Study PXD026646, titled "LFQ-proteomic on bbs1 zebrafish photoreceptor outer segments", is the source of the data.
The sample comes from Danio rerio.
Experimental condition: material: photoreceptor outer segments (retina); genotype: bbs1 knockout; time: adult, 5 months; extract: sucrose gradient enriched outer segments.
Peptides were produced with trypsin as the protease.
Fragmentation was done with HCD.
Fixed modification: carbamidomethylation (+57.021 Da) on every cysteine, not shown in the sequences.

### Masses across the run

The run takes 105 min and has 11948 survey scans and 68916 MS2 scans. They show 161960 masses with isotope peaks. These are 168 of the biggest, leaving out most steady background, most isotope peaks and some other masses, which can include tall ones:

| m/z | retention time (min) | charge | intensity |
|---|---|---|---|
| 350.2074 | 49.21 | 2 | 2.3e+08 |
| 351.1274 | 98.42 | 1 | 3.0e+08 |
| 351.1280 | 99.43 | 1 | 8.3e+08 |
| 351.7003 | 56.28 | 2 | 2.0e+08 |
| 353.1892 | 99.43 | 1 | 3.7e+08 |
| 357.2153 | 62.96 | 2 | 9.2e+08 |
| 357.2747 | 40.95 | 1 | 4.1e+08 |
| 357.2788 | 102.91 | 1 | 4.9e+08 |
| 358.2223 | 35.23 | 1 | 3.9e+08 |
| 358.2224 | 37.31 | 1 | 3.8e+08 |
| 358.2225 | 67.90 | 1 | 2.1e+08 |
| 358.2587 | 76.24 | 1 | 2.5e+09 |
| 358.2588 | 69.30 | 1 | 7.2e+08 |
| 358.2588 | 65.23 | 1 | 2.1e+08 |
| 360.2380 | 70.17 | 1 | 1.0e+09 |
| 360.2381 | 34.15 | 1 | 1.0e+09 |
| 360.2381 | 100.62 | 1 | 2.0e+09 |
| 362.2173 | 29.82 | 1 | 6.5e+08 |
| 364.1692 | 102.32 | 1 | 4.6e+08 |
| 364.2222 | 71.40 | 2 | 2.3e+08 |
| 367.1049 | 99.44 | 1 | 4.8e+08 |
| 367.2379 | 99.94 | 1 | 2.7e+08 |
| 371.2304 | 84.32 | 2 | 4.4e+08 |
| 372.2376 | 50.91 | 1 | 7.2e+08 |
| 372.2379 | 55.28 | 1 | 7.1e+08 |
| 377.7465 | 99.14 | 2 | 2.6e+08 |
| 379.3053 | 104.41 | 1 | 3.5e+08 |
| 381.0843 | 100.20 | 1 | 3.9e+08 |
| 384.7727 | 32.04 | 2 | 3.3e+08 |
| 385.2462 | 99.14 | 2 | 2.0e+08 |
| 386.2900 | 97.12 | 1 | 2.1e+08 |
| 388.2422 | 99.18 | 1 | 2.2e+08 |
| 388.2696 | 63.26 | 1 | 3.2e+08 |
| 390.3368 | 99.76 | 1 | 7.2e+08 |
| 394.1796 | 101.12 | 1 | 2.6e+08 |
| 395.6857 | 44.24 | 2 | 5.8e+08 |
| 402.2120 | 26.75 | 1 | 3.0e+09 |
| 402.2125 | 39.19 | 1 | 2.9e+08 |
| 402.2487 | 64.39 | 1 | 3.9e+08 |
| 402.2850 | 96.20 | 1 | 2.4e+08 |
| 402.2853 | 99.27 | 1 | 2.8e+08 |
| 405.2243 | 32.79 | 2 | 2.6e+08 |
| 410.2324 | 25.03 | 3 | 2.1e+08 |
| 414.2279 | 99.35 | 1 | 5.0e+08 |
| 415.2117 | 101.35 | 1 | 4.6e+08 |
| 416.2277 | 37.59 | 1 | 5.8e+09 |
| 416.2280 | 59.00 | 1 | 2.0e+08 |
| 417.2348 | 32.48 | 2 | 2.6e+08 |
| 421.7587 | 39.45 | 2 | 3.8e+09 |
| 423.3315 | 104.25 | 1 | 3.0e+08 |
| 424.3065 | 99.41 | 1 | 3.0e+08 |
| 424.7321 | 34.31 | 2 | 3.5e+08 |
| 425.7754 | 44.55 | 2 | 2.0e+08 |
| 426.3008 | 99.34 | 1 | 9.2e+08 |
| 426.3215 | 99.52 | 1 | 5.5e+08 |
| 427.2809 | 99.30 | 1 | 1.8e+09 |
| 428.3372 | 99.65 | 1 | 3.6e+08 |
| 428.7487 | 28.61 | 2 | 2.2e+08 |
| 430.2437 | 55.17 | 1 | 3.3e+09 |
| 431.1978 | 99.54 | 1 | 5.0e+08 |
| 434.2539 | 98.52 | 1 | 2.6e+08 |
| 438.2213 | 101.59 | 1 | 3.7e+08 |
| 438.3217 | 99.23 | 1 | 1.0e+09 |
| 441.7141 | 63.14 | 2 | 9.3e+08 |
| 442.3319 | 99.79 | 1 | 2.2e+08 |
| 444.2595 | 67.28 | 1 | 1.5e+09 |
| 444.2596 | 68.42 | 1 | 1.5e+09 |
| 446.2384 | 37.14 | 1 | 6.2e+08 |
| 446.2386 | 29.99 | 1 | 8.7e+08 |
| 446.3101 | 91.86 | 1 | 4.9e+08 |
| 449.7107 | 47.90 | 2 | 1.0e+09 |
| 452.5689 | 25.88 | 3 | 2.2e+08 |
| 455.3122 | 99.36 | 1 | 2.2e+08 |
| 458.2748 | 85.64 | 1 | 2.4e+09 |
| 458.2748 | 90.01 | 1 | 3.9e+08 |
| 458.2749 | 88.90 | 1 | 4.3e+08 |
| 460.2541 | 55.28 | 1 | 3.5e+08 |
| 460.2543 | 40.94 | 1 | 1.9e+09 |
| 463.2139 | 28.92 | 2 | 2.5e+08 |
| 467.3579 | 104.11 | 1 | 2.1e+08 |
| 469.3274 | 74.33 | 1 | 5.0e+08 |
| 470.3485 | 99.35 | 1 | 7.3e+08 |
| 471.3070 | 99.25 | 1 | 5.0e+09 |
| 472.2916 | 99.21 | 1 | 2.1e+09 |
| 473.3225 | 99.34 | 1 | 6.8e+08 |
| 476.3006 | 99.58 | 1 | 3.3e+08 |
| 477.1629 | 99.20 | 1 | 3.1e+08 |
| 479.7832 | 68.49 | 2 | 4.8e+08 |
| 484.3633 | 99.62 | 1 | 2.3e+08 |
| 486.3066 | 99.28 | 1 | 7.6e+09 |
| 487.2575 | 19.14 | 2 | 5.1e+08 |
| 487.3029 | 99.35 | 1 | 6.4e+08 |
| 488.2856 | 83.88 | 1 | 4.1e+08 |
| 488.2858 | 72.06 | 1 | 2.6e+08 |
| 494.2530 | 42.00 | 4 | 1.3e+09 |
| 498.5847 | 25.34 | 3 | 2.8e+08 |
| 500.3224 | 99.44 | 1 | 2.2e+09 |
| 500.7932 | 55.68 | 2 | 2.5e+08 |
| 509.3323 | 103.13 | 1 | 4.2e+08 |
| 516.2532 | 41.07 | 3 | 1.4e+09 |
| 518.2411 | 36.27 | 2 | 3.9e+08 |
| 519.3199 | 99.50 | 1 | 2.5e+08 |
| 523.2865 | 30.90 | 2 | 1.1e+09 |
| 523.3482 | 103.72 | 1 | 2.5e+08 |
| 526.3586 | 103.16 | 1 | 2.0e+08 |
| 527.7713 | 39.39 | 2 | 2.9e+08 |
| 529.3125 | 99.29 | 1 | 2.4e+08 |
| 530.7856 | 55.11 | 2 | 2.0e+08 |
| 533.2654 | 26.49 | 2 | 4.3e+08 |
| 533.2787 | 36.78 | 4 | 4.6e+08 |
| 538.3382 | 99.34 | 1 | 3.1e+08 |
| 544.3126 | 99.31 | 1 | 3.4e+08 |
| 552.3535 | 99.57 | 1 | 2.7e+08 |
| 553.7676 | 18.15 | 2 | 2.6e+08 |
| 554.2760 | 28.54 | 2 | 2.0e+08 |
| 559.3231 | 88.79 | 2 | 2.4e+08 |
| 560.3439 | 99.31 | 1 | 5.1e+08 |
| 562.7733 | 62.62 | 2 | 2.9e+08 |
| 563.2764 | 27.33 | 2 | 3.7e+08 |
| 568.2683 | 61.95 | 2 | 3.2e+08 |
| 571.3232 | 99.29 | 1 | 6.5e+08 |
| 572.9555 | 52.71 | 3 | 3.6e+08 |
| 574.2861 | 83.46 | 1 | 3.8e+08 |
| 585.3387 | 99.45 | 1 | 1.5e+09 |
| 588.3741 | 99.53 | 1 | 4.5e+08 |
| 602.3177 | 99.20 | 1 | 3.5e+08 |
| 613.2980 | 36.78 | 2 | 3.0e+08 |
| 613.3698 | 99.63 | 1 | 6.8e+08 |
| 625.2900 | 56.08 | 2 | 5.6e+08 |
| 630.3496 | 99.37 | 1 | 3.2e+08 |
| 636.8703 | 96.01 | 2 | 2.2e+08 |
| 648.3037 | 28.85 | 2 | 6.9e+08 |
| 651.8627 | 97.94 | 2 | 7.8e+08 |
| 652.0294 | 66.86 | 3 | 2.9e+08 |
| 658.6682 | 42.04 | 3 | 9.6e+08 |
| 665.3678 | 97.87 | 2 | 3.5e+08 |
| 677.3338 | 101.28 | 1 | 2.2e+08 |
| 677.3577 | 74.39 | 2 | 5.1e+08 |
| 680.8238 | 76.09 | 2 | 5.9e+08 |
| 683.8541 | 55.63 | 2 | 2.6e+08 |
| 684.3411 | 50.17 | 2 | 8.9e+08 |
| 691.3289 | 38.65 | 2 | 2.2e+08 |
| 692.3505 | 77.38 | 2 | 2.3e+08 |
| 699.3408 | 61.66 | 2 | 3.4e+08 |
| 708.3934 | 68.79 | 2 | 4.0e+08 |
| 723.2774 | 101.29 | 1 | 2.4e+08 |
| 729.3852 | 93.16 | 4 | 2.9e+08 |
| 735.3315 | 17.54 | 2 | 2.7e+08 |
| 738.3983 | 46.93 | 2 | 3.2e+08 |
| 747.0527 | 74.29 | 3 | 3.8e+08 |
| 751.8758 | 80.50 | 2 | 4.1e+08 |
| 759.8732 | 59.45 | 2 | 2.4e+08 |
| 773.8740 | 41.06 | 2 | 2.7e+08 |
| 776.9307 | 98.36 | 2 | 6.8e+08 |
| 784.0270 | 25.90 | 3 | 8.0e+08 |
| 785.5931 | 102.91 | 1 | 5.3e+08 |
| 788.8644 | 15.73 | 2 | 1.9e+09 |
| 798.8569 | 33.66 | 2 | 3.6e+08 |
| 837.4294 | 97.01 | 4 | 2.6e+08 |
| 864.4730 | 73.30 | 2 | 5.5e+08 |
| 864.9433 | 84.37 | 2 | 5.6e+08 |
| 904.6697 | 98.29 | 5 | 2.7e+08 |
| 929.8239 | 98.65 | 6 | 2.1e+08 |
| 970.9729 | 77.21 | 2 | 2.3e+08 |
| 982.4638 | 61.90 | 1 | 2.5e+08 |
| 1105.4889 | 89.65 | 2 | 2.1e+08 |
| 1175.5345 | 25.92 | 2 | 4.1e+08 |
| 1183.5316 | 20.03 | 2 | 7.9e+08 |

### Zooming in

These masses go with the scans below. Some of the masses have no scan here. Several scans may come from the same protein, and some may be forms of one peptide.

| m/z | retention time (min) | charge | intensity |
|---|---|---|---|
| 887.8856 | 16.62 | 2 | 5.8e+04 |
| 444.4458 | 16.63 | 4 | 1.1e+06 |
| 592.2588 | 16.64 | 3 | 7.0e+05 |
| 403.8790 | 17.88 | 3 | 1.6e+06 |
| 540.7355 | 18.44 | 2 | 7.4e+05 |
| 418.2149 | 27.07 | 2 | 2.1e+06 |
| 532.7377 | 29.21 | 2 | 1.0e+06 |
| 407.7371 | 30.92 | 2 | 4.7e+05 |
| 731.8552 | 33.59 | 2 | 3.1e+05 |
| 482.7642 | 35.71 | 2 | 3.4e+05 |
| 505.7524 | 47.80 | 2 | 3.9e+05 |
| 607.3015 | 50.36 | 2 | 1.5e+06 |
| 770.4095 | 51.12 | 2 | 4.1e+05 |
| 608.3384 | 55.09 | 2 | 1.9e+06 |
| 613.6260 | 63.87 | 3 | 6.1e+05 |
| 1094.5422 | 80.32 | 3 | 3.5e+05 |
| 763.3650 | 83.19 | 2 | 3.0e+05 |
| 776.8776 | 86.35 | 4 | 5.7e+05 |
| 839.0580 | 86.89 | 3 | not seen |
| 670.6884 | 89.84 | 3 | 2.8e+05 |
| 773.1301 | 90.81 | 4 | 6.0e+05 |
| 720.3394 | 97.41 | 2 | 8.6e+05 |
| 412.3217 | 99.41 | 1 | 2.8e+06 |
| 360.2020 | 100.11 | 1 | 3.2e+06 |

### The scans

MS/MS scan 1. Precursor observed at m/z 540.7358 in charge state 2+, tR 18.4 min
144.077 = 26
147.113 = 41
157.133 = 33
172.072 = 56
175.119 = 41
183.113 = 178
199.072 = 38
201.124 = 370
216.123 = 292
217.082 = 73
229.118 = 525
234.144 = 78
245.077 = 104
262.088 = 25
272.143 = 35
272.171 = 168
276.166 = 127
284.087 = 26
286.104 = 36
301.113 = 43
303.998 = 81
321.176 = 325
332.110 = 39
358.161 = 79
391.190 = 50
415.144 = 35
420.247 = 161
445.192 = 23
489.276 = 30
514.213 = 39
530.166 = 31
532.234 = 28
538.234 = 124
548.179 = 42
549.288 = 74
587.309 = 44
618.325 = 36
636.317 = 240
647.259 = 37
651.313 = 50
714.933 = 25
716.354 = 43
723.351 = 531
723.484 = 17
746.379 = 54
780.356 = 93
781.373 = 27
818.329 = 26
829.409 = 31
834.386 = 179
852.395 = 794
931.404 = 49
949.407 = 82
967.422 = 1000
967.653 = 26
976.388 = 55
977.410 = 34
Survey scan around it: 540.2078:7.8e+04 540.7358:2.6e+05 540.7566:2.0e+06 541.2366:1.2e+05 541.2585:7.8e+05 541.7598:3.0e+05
ID: NGEEIM[+15.9949]DTR
Match probability: 0.90
Protein: Neuroplastin (nptna, A0AB32TFA1)
Interpreted peaks: [(276.166, "y2"), (538.234, "y4"), (780.356, "y6"), (172.072, "b2"), (391.190, "y3"), (651.313, "y5"), (301.113, "b3"), (716.354, "y6-CH4SO"), (175.119, "y1"), (284.087, "b3-NH3"), (144.077, "a2")]

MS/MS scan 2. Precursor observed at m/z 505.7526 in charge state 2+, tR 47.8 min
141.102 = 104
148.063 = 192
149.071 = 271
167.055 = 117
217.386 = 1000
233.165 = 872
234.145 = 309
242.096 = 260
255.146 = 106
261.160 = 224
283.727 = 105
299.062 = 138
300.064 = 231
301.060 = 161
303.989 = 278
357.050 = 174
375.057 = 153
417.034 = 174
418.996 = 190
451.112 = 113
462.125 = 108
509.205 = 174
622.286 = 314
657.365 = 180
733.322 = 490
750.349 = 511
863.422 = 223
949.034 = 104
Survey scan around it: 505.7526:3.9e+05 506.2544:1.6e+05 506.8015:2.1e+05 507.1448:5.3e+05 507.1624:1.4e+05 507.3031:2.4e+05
ID: FLQLCDSK
Match probability: 0.99
Protein: 2-oxoadipate dehydrogenase complex component E1 (dhtkd1, Q5PRA2)
Interpreted peaks: [(233.165, "a2"), (750.349, "y6"), (733.322, "y6-NH3"), (622.286, "y5"), (234.145, "y2"), (261.160, "b2"), (863.422, "y7"), (509.205, "y4")]

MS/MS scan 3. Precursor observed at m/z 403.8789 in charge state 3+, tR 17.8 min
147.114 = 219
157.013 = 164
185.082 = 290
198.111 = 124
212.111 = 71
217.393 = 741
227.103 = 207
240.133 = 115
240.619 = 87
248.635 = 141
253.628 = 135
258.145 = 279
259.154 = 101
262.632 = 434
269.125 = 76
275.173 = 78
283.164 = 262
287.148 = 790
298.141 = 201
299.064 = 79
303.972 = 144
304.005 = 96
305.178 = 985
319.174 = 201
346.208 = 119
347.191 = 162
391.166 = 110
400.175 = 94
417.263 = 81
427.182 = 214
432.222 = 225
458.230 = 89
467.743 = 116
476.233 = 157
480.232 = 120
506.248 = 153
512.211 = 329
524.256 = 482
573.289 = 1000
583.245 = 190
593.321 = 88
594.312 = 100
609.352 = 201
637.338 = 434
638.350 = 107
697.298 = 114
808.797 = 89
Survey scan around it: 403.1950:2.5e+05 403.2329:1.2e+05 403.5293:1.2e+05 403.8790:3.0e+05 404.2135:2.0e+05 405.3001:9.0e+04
ID: HRETIPEAEK
Match probability: 0.99
Protein: 2-oxoadipate dehydrogenase complex component E1 (dhtkd1, Q5PRA2)
Interpreted peaks: [(573.289, "y5"), (287.148, "y5 2+"), (524.256, "b4"), (262.632, "b4 2+"), (637.338, "b5"), (258.145, "y2-H2O"), (432.222, "b7 2+"), (147.114, "y1"), (427.182, "internal-PEAE"), (227.103, "internal-PE"), (319.174, "b5 2+"), (298.141, "internal-PEA"), (347.191, "y3"), (476.233, "y4"), (506.248, "b4-H2O"), (253.628, "b4-H2O 2+"), (467.743, "b8 2+"), (458.230, "y4-H2O"), (212.111, "b3 2+")]

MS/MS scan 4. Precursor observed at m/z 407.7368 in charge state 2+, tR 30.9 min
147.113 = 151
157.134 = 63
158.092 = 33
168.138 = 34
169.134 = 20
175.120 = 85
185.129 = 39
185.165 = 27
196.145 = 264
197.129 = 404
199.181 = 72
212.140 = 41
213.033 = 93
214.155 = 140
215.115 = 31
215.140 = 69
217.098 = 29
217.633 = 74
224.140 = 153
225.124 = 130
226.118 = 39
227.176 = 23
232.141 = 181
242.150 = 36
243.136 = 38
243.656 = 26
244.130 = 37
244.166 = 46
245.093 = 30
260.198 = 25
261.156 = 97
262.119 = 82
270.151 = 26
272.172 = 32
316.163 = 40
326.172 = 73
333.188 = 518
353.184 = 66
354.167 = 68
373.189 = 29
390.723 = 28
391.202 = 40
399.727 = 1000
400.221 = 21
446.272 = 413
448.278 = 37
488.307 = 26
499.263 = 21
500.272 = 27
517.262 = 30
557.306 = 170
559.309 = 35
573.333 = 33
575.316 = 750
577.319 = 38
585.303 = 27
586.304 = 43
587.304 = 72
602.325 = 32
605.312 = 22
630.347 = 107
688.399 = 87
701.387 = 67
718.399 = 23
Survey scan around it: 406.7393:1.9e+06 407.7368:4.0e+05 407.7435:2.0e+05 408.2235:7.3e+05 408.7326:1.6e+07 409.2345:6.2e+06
ID: LALEGSPK
Match probability: 0.60
Protein: Protein sel-1 homolog 1 (sel1l, Q5RIK6), if the peptide is right
Interpreted peaks: [(147.113, "y1"), (630.347, "y6"), (701.387, "y7"), (157.134, "a2"), (244.166, "y2"), (185.129, "b2"), (517.262, "y5")]

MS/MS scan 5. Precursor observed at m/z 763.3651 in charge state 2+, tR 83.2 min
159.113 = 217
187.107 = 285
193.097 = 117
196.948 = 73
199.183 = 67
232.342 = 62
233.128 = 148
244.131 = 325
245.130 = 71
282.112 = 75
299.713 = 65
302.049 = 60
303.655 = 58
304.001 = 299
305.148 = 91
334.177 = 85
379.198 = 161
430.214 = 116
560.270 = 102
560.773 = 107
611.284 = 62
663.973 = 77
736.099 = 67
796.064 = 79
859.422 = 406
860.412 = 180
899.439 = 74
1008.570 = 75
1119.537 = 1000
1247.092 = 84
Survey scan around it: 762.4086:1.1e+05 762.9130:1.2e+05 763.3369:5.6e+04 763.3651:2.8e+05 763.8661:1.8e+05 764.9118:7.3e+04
ID: SVGYPYPQWSWR
Match probability: 0.90
Protein: Neuroplastin (nptna, A0AB32TFA1)
Interpreted peaks: [(1119.537, "y8"), (859.422, "y6"), (244.131, "b3"), (187.107, "b2"), (159.113, "a2"), (430.214, "y6 2+"), (560.773, "y8 2+ M+1"), (560.270, "y8 2+")]

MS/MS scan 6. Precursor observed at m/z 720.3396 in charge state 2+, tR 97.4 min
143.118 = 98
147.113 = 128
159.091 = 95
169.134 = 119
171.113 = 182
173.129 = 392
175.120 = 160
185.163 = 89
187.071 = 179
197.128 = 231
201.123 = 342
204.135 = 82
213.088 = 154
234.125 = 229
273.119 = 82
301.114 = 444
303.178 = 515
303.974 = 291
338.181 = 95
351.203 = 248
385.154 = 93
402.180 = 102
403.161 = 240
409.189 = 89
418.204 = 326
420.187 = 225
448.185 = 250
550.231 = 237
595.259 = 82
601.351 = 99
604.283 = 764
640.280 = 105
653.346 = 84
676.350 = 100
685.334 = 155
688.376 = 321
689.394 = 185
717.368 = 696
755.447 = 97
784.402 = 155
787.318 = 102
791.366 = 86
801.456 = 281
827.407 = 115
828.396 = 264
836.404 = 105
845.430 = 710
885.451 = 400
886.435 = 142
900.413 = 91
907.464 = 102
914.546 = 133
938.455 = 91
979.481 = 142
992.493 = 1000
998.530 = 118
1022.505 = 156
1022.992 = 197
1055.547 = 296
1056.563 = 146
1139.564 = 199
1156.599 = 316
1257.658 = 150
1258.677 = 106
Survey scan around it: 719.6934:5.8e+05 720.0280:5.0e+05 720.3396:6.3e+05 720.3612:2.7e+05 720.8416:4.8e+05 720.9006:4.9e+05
ID: ADNFFQLWDGAR
Match probability: 0.99
Protein: Neuroplastin (nptna, A0AB32TFA1)
Interpreted peaks: [(992.493, "y8"), (604.283, "y5"), (845.430, "y7"), (717.368, "y6"), (303.178, "y3"), (301.114, "b3"), (418.204, "y4"), (828.396, "y7-NH3"), (448.185, "b4"), (420.187, "a4"), (1139.564, "y9"), (187.071, "b2"), (175.120, "y1"), (827.407, "y7-H2O"), (159.091, "imm(W)"), (409.189, "internal-NFF"), (273.119, "a3")]
Probably co-isolated: ISGWTHAM[+15.9949]PDMIISHLFGK/3 at m/z 719.69, with y1 147.113, b2 201.123, y2 204.135, y3 351.203, y6 688.376, y8 914.546, y11 1257.658

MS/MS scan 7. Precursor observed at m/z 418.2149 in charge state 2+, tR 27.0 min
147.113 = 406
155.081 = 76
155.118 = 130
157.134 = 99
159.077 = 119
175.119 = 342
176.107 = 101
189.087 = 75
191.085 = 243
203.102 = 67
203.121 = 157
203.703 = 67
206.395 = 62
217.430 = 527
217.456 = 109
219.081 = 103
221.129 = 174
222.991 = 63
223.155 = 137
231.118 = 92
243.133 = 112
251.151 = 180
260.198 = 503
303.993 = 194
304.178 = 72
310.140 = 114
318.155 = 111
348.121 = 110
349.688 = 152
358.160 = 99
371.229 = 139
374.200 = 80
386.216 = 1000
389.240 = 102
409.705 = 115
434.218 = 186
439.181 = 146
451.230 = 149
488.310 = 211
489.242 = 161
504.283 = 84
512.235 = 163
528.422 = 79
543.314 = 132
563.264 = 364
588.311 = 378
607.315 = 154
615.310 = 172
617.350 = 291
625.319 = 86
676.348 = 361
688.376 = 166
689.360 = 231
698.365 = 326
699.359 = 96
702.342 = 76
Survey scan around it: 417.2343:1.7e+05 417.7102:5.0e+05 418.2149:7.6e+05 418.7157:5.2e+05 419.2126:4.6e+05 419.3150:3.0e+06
ID: M[+15.9949]AEVELK
Match probability: 0.99
Protein: Adenosylhomocysteinase-like 2b (ahcyl2b, Q6PC06)
Interpreted peaks: [(386.216, "parent-CH4SO 2+"), (260.198, "y2"), (147.113, "y1"), (617.350, "y5"), (191.085, "a2"), (488.310, "y4"), (688.376, "y6"), (512.235, "b5-CH4SO"), (371.229, "y3-H2O"), (409.705, "parent-NH3 2+"), (348.121, "b3"), (219.081, "b2"), (389.240, "y3"), (358.160, "internal-EVE"), (625.319, "b6-CH4SO"), (155.081, "b2-CH4SO")]

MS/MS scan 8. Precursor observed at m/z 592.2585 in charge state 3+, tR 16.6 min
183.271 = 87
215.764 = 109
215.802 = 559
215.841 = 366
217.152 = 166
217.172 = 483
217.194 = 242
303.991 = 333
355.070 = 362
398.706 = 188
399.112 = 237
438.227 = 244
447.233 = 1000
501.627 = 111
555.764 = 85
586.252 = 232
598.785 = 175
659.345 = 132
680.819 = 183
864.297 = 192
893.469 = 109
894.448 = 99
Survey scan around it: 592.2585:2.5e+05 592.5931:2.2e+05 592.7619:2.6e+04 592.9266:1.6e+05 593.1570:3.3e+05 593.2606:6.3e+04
ID: QDGDYSTDPHSRPGDK
Match probability: 0.90
Protein: 2-oxoadipate dehydrogenase complex component E1 (dhtkd1, Q5PRA2)
Interpreted peaks: [(447.233, "y8 2+"), (438.227, "y8-H2O 2+"), (399.112, "b4-NH3"), (586.252, "parent-H2O 3+"), (864.297, "b8-H2O"), (398.706, "y7 2+"), (598.785, "y11 2+"), (659.345, "y6")]

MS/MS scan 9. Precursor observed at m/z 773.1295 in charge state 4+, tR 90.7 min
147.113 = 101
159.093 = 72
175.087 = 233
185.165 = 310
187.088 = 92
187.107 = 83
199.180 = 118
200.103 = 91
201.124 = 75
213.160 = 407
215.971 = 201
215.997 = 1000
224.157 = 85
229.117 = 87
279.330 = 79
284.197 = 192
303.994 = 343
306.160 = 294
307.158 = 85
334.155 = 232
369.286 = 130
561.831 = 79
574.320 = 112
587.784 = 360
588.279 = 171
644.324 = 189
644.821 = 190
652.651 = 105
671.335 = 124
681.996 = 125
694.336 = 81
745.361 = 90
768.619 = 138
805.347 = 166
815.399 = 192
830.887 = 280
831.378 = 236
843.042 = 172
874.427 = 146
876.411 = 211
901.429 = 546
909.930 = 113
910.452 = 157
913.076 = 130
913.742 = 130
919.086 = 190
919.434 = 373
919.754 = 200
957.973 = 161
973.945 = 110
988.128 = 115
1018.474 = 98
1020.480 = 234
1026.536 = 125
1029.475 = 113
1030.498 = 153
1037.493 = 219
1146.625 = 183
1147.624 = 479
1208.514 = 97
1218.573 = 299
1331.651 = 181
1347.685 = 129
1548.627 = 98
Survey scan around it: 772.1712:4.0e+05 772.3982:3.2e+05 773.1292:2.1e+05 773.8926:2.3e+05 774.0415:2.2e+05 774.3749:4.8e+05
ID: KMDEYVASLHLPTFDAHLTELSDEQAK as its M+1 isotope
Match probability: 0.90
Protein: Adenosylhomocysteinase-like 2b (ahcyl2b, Q6PC06)
Interpreted peaks: [(901.429, "y16 2+"), (919.434, "y8"), (587.784, "b10 2+"), (1020.480, "y9"), (1037.493, "b9"), (644.821, "b11 2+ M+1"), (644.324, "b11 2+"), (957.973, "y17 2+"), (874.427, "b15 2+"), (768.619, "parent-NH3 4+"), (671.335, "y12 2+"), (909.930, "b16 2+"), (652.651, "b17 3+"), (147.113, "y1"), (201.124, "y2-NH3")]

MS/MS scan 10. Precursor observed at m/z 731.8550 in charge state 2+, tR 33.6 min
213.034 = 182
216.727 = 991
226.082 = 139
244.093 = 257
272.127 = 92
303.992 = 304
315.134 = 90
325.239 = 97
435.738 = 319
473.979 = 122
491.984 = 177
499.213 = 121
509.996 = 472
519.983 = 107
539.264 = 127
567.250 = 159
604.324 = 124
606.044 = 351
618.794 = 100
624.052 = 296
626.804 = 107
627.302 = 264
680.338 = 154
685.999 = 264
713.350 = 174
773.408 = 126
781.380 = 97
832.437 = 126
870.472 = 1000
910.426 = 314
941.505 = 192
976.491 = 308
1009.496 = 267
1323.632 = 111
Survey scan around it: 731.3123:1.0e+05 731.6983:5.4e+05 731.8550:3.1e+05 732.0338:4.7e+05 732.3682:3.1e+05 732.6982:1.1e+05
ID: AAENTGSDLSEQIK
Match probability: 0.90
Protein: Heme oxygenase (hmox1a, B0UXS0)
Interpreted peaks: [(976.491, "y9"), (539.264, "y10 2+"), (832.437, "y7"), (604.324, "y5"), (272.127, "b3")]
Probably co-isolated: ASDGHVLTEVNEAPTANDKPK/3 at m/z 731.70, with b6 567.250, b7 680.338, y7 773.408, b8 781.380, b9 910.426, y9 941.505, b10 1009.496

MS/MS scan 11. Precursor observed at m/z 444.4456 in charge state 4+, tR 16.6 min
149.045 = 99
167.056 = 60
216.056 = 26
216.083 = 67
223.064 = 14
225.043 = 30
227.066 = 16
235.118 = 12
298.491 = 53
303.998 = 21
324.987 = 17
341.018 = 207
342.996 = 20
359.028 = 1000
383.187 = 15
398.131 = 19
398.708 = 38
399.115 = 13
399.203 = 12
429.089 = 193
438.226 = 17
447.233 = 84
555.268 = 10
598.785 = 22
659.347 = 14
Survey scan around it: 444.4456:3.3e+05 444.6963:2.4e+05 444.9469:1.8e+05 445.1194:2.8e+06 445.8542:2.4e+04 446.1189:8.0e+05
Same neutral mass as scan 8, in a different charge state and at about the same time. Recurring here: scan 8's y6, y7 2+, y8 2+ and y11 2+.
ID: QDGDYSTDPHSRPGDK
Match probability: 0.90
Protein: 2-oxoadipate dehydrogenase complex component E1 (dhtkd1, Q5PRA2)
Interpreted peaks: [(447.233, "y8 2+"), (298.491, "y8 3+"), (398.708, "y7 2+"), (598.785, "y11 2+"), (398.131, "b4-H2O"), (438.226, "y8-H2O 2+"), (227.066, "b2-NH3"), (659.347, "y6"), (399.115, "b4-NH3"), (555.268, "y10 2+")]

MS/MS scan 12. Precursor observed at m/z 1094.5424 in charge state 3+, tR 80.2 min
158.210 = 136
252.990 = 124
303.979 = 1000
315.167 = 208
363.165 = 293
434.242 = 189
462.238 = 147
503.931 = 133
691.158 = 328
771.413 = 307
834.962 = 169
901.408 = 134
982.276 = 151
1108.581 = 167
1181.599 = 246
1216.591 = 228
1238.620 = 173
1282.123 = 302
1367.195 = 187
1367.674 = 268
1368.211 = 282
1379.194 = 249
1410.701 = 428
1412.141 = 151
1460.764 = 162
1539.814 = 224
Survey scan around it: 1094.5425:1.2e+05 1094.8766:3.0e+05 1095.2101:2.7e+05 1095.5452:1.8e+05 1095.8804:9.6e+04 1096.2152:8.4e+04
ID: FSGAVSGLSDM[+15.9949]GPGTSFKPIIGDSSVNPASVQR
Match probability: 0.90
Protein: 2-oxoadipate dehydrogenase complex component E1 (dhtkd1, Q5PRA2)
Interpreted peaks: [(1410.701, "y28 2+"), (771.413, "y7"), (1282.123, "y25 2+"), (363.165, "b4"), (1216.591, "y12"), (1539.814, "y15"), (315.167, "internal-SVQ"), (434.242, "a5"), (1367.195, "y27 2+"), (1238.620, "y24 2+"), (462.238, "b5")]

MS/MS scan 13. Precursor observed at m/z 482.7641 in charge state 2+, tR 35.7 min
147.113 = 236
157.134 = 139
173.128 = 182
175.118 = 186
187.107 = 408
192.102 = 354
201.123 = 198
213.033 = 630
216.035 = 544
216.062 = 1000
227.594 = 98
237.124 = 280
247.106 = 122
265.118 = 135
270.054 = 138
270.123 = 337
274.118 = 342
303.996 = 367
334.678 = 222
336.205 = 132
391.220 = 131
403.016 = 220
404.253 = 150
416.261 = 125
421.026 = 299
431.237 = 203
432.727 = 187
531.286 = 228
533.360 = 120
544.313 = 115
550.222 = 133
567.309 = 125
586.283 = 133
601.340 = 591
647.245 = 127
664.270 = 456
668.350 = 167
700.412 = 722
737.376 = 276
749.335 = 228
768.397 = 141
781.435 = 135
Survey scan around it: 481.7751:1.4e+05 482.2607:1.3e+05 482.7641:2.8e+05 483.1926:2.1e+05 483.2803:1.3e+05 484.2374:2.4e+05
ID: YTVGLGQAR
Match probability: 0.99
Protein: Hydroxymethylglutaryl-CoA synthase (hmgcs1, A0A8M1PIL7)
Interpreted peaks: [(700.412, "y7"), (601.340, "y6"), (237.124, "a2"), (431.237, "y4"), (175.118, "y1"), (265.118, "b2"), (247.106, "b2-H2O"), (544.313, "y5")]

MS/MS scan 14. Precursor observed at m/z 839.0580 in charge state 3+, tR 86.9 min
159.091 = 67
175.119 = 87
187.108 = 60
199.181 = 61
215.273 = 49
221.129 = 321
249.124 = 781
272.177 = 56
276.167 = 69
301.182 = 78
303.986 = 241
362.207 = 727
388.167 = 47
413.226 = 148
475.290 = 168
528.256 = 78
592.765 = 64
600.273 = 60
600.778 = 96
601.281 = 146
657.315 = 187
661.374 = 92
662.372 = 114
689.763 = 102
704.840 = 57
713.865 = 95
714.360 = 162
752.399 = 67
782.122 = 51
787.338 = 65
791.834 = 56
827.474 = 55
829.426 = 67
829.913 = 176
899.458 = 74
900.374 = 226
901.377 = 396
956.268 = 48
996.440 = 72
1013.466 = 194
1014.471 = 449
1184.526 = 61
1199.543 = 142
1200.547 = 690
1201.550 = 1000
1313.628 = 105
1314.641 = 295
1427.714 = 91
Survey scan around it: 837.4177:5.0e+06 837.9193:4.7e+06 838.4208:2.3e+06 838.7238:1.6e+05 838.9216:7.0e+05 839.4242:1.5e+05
ID: unassigned

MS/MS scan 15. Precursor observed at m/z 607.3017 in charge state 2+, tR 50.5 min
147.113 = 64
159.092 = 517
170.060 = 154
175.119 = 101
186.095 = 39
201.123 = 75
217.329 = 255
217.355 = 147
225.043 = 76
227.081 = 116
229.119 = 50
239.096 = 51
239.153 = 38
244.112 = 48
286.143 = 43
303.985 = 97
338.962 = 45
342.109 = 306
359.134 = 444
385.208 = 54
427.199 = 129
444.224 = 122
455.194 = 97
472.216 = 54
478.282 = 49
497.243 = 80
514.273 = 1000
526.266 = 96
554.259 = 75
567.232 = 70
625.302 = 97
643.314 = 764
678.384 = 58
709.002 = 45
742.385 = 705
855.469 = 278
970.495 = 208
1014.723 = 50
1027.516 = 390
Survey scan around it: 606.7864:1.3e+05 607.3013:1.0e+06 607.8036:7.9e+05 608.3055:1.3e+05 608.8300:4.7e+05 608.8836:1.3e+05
ID: WGDLVEPQNR
Match probability: 0.99
Protein: 2-oxoadipate dehydrogenase complex component E1 (dhtkd1, Q5PRA2)
Interpreted peaks: [(514.273, "y4"), (643.314, "y5"), (742.385, "y6"), (159.092, "imm(W)"), (359.134, "b3"), (1027.516, "y9"), (855.469, "y7"), (970.495, "y8"), (444.224, "a4"), (175.119, "y1"), (625.302, "y5-H2O"), (497.243, "y4-NH3"), (201.123, "internal-DL-CO"), (472.216, "b4"), (385.208, "internal-GDLV"), (229.119, "internal-DL")]

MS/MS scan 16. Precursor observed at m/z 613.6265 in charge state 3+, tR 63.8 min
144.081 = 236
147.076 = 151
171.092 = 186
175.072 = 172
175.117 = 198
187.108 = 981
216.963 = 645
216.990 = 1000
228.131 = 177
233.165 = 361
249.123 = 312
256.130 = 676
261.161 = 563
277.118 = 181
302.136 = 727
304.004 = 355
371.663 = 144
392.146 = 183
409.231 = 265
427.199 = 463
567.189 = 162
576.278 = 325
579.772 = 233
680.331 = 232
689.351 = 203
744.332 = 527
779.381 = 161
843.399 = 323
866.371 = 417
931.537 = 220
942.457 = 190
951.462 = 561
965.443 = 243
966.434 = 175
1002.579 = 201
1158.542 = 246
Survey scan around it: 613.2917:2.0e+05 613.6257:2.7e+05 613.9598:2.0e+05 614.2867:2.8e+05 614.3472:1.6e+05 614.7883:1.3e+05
ID: SSVYSGVTDVVMGM[+15.9949]PHR as its M+1 isotope
Match probability: 0.55
Other candidates: SSVYSGVTDVVM[+15.9949]GMPHR as its M+1 isotope, 0.35
Same sequence; the site is what is uncertain.
Protein: 2-oxoadipate dehydrogenase complex component E1 (dhtkd1, Q5PRA2)
Interpreted peaks for the first candidate: [(256.130, "b3-H2O"), (744.332, "y6"), (843.399, "y7"), (409.231, "y3"), (1158.542, "y10"), (579.772, "y10 2+"), (680.331, "b7"), (175.117, "y1"), (942.457, "y8"), (175.072, "b2"), (147.076, "a2")]

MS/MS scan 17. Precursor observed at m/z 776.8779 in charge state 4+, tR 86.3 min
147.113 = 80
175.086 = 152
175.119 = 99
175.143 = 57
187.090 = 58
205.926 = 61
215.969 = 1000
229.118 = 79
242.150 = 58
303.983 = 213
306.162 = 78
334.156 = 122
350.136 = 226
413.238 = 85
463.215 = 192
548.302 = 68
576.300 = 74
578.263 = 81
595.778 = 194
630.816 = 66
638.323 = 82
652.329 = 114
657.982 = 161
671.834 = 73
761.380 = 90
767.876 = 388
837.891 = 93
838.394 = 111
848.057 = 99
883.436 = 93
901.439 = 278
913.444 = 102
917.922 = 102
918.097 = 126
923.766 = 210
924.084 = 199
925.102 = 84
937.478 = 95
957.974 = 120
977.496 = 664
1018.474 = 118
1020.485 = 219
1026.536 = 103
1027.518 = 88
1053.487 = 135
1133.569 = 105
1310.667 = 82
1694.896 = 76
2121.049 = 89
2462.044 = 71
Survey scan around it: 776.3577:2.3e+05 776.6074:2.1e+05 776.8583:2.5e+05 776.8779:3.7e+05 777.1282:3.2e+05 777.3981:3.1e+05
ID: KM[+15.9949]DEYVASLHLPTFDAHLTELSDEQAK
Match probability: 0.90
Protein: Adenosylhomocysteinase-like 2b (ahcyl2b, Q6PC06)
Interpreted peaks: [(901.439, "y16 2+"), (1020.485, "y9"), (595.778, "b10 2+"), (463.215, "internal-EYVA"), (657.982, "b17 3+"), (1053.487, "b9"), (957.974, "y17 2+"), (652.329, "b11 2+"), (1133.569, "y10"), (147.113, "y1")]

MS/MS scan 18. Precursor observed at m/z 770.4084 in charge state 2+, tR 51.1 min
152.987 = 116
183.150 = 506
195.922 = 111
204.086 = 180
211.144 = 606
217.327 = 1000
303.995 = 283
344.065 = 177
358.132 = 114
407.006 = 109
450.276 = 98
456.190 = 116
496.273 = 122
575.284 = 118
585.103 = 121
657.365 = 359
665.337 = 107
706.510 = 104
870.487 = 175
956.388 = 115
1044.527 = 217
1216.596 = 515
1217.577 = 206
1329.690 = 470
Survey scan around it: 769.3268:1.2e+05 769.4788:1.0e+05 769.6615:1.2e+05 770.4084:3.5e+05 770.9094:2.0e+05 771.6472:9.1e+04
ID: PIIGDSSVNPASVQR
Match probability: 0.85
Protein: 2-oxoadipate dehydrogenase complex component E1 (dhtkd1, Q5PRA2)
Interpreted peaks: [(211.144, "b2"), (1216.596, "y12"), (183.150, "a2"), (1329.690, "y13"), (657.365, "y6"), (1044.527, "y10"), (870.487, "y8"), (496.273, "b5"), (665.337, "y13 2+")]

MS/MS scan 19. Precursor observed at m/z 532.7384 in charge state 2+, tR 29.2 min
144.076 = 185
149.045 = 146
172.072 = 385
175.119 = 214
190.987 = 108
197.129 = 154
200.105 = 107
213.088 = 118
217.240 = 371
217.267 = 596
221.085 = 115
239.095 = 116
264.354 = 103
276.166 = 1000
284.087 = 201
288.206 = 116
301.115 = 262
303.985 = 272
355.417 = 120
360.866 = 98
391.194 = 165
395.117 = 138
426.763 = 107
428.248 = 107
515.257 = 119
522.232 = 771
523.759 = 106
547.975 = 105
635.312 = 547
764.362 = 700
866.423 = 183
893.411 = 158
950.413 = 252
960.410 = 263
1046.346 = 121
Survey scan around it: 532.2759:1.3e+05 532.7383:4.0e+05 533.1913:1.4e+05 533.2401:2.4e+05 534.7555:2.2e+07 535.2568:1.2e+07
Relative to scan 1, the neutral mass is about 15.99 Da lighter. The peaks in common include scan 1's b2, b3, y1, y2 and y3. Shifted by that mass: scan 1's y4 to 522.232, y5 to 635.312, y6 to 764.362.
ID: NGEEIMDTR
Match probability: 0.99
Protein: Neuroplastin (nptna, A0AB32TFA1)
Interpreted peaks: [(276.166, "y2"), (522.232, "y4"), (764.362, "y6"), (635.312, "y5"), (172.072, "b2"), (301.115, "b3"), (950.413, "y8"), (175.119, "y1"), (284.087, "b3-NH3"), (144.076, "a2"), (391.194, "y3"), (893.411, "y7")]

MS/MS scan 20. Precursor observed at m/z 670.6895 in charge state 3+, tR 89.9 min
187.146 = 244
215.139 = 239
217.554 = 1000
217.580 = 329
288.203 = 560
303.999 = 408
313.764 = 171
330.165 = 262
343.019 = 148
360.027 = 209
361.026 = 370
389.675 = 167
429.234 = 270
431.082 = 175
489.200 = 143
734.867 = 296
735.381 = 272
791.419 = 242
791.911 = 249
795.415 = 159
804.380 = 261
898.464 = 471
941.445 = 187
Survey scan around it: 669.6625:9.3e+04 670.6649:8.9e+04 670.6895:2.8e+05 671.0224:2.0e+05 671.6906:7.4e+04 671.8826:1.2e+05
ID: LTDVIVSEVLHGADGTDIR
Match probability: 0.90
Protein: N-acetyltaurine hydrolase (pter, Q0P3Z2)
Interpreted peaks: [(288.203, "y2"), (898.464, "y17 2+"), (734.867, "y14 2+"), (429.234, "b4"), (330.165, "b3"), (804.380, "y8"), (187.146, "a2"), (791.419, "y15 2+"), (215.139, "b2"), (941.445, "y9"), (795.415, "b16-H2O 2+")]

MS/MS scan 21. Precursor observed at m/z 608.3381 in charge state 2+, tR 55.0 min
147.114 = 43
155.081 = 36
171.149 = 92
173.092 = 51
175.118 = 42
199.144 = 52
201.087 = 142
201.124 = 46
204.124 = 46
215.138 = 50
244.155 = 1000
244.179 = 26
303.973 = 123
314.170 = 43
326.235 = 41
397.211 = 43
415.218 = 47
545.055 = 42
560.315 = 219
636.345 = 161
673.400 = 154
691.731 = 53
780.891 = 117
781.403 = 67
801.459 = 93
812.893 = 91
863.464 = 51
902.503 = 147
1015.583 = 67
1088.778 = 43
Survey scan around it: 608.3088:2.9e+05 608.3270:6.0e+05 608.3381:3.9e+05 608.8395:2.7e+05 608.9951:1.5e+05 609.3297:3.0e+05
ID: AELTQISALNR
Match probability: 0.99
Protein: 2-oxoadipate dehydrogenase complex component E1 (dhtkd1, Q5PRA2)
Interpreted peaks: [(560.315, "y5"), (673.400, "y6"), (902.503, "y8"), (201.087, "b2"), (801.459, "y7"), (1015.583, "y9"), (173.092, "a2"), (415.218, "b4"), (314.170, "b3"), (397.211, "b4-H2O"), (175.118, "y1")]

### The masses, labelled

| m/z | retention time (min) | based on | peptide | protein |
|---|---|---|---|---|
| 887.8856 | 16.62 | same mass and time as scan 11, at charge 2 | QDGDYSTDPHSRPGDK | dhtkd1 |
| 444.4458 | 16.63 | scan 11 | QDGDYSTDPHSRPGDK | dhtkd1 |
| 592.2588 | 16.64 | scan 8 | QDGDYSTDPHSRPGDK | dhtkd1 |
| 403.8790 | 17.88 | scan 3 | HRETIPEAEK | dhtkd1 |
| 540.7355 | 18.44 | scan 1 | NGEEIM[+15.9949]DTR | nptna |
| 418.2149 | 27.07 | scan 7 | M[+15.9949]AEVELK | ahcyl2b |
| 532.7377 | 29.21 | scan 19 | NGEEIMDTR | nptna |
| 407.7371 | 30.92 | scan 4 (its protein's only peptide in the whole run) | LALEGSPK (uncertain) | sel1l, if the peptide is right (rests on one peptide) |
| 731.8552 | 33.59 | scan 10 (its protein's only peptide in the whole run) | AAENTGSDLSEQIK | hmox1a (rests on one peptide) |
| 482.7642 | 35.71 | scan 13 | YTVGLGQAR | hmgcs1 |
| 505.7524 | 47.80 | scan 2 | FLQLCDSK | dhtkd1 |
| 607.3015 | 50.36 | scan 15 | WGDLVEPQNR | dhtkd1 |
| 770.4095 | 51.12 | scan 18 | PIIGDSSVNPASVQR | dhtkd1 |
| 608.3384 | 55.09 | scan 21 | AELTQISALNR | dhtkd1 |
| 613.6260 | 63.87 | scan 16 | SSVYSGVTDVVMGM[+15.9949]PHR as its M+1 isotope (site uncertain) | dhtkd1 |
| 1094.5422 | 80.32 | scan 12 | FSGAVSGLSDM[+15.9949]GPGTSFKPIIGDSSVNPASVQR | dhtkd1 |
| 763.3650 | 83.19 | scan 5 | SVGYPYPQWSWR | nptna |
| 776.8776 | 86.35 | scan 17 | KM[+15.9949]DEYVASLHLPTFDAHLTELSDEQAK | ahcyl2b |
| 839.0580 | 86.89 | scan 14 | unknown | - |
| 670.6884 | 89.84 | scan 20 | LTDVIVSEVLHGADGTDIR | pter |
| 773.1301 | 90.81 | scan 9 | KMDEYVASLHLPTFDAHLTELSDEQAK as its M+1 isotope | ahcyl2b |
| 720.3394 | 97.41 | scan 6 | ADNFFQLWDGAR | nptna |
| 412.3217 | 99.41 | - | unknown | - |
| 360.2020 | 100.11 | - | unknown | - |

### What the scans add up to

- Scans 1, 5, 6 and 19: 3 peptides of Neuroplastin (nptna, A0AB32TFA1). These scans cover residues 66-77, 181-189 and 255-266 of its 393 residues.
- Scans 2, 3, 8, 11, 12, 15, 16, 18 and 21: 8 peptides of 2-oxoadipate dehydrogenase complex component E1 (dhtkd1, Q5PRA2). These scans cover residues 43-53, 209-225, 310-325, 510-519, 717-724, 773-805 and 820-829 of its 920 residues.
- Scans 7, 9 and 17: 2 peptides of Adenosylhomocysteinase-like 2b (ahcyl2b, Q6PC06). These scans cover residues 10-16 and 548-574 of its 591 residues.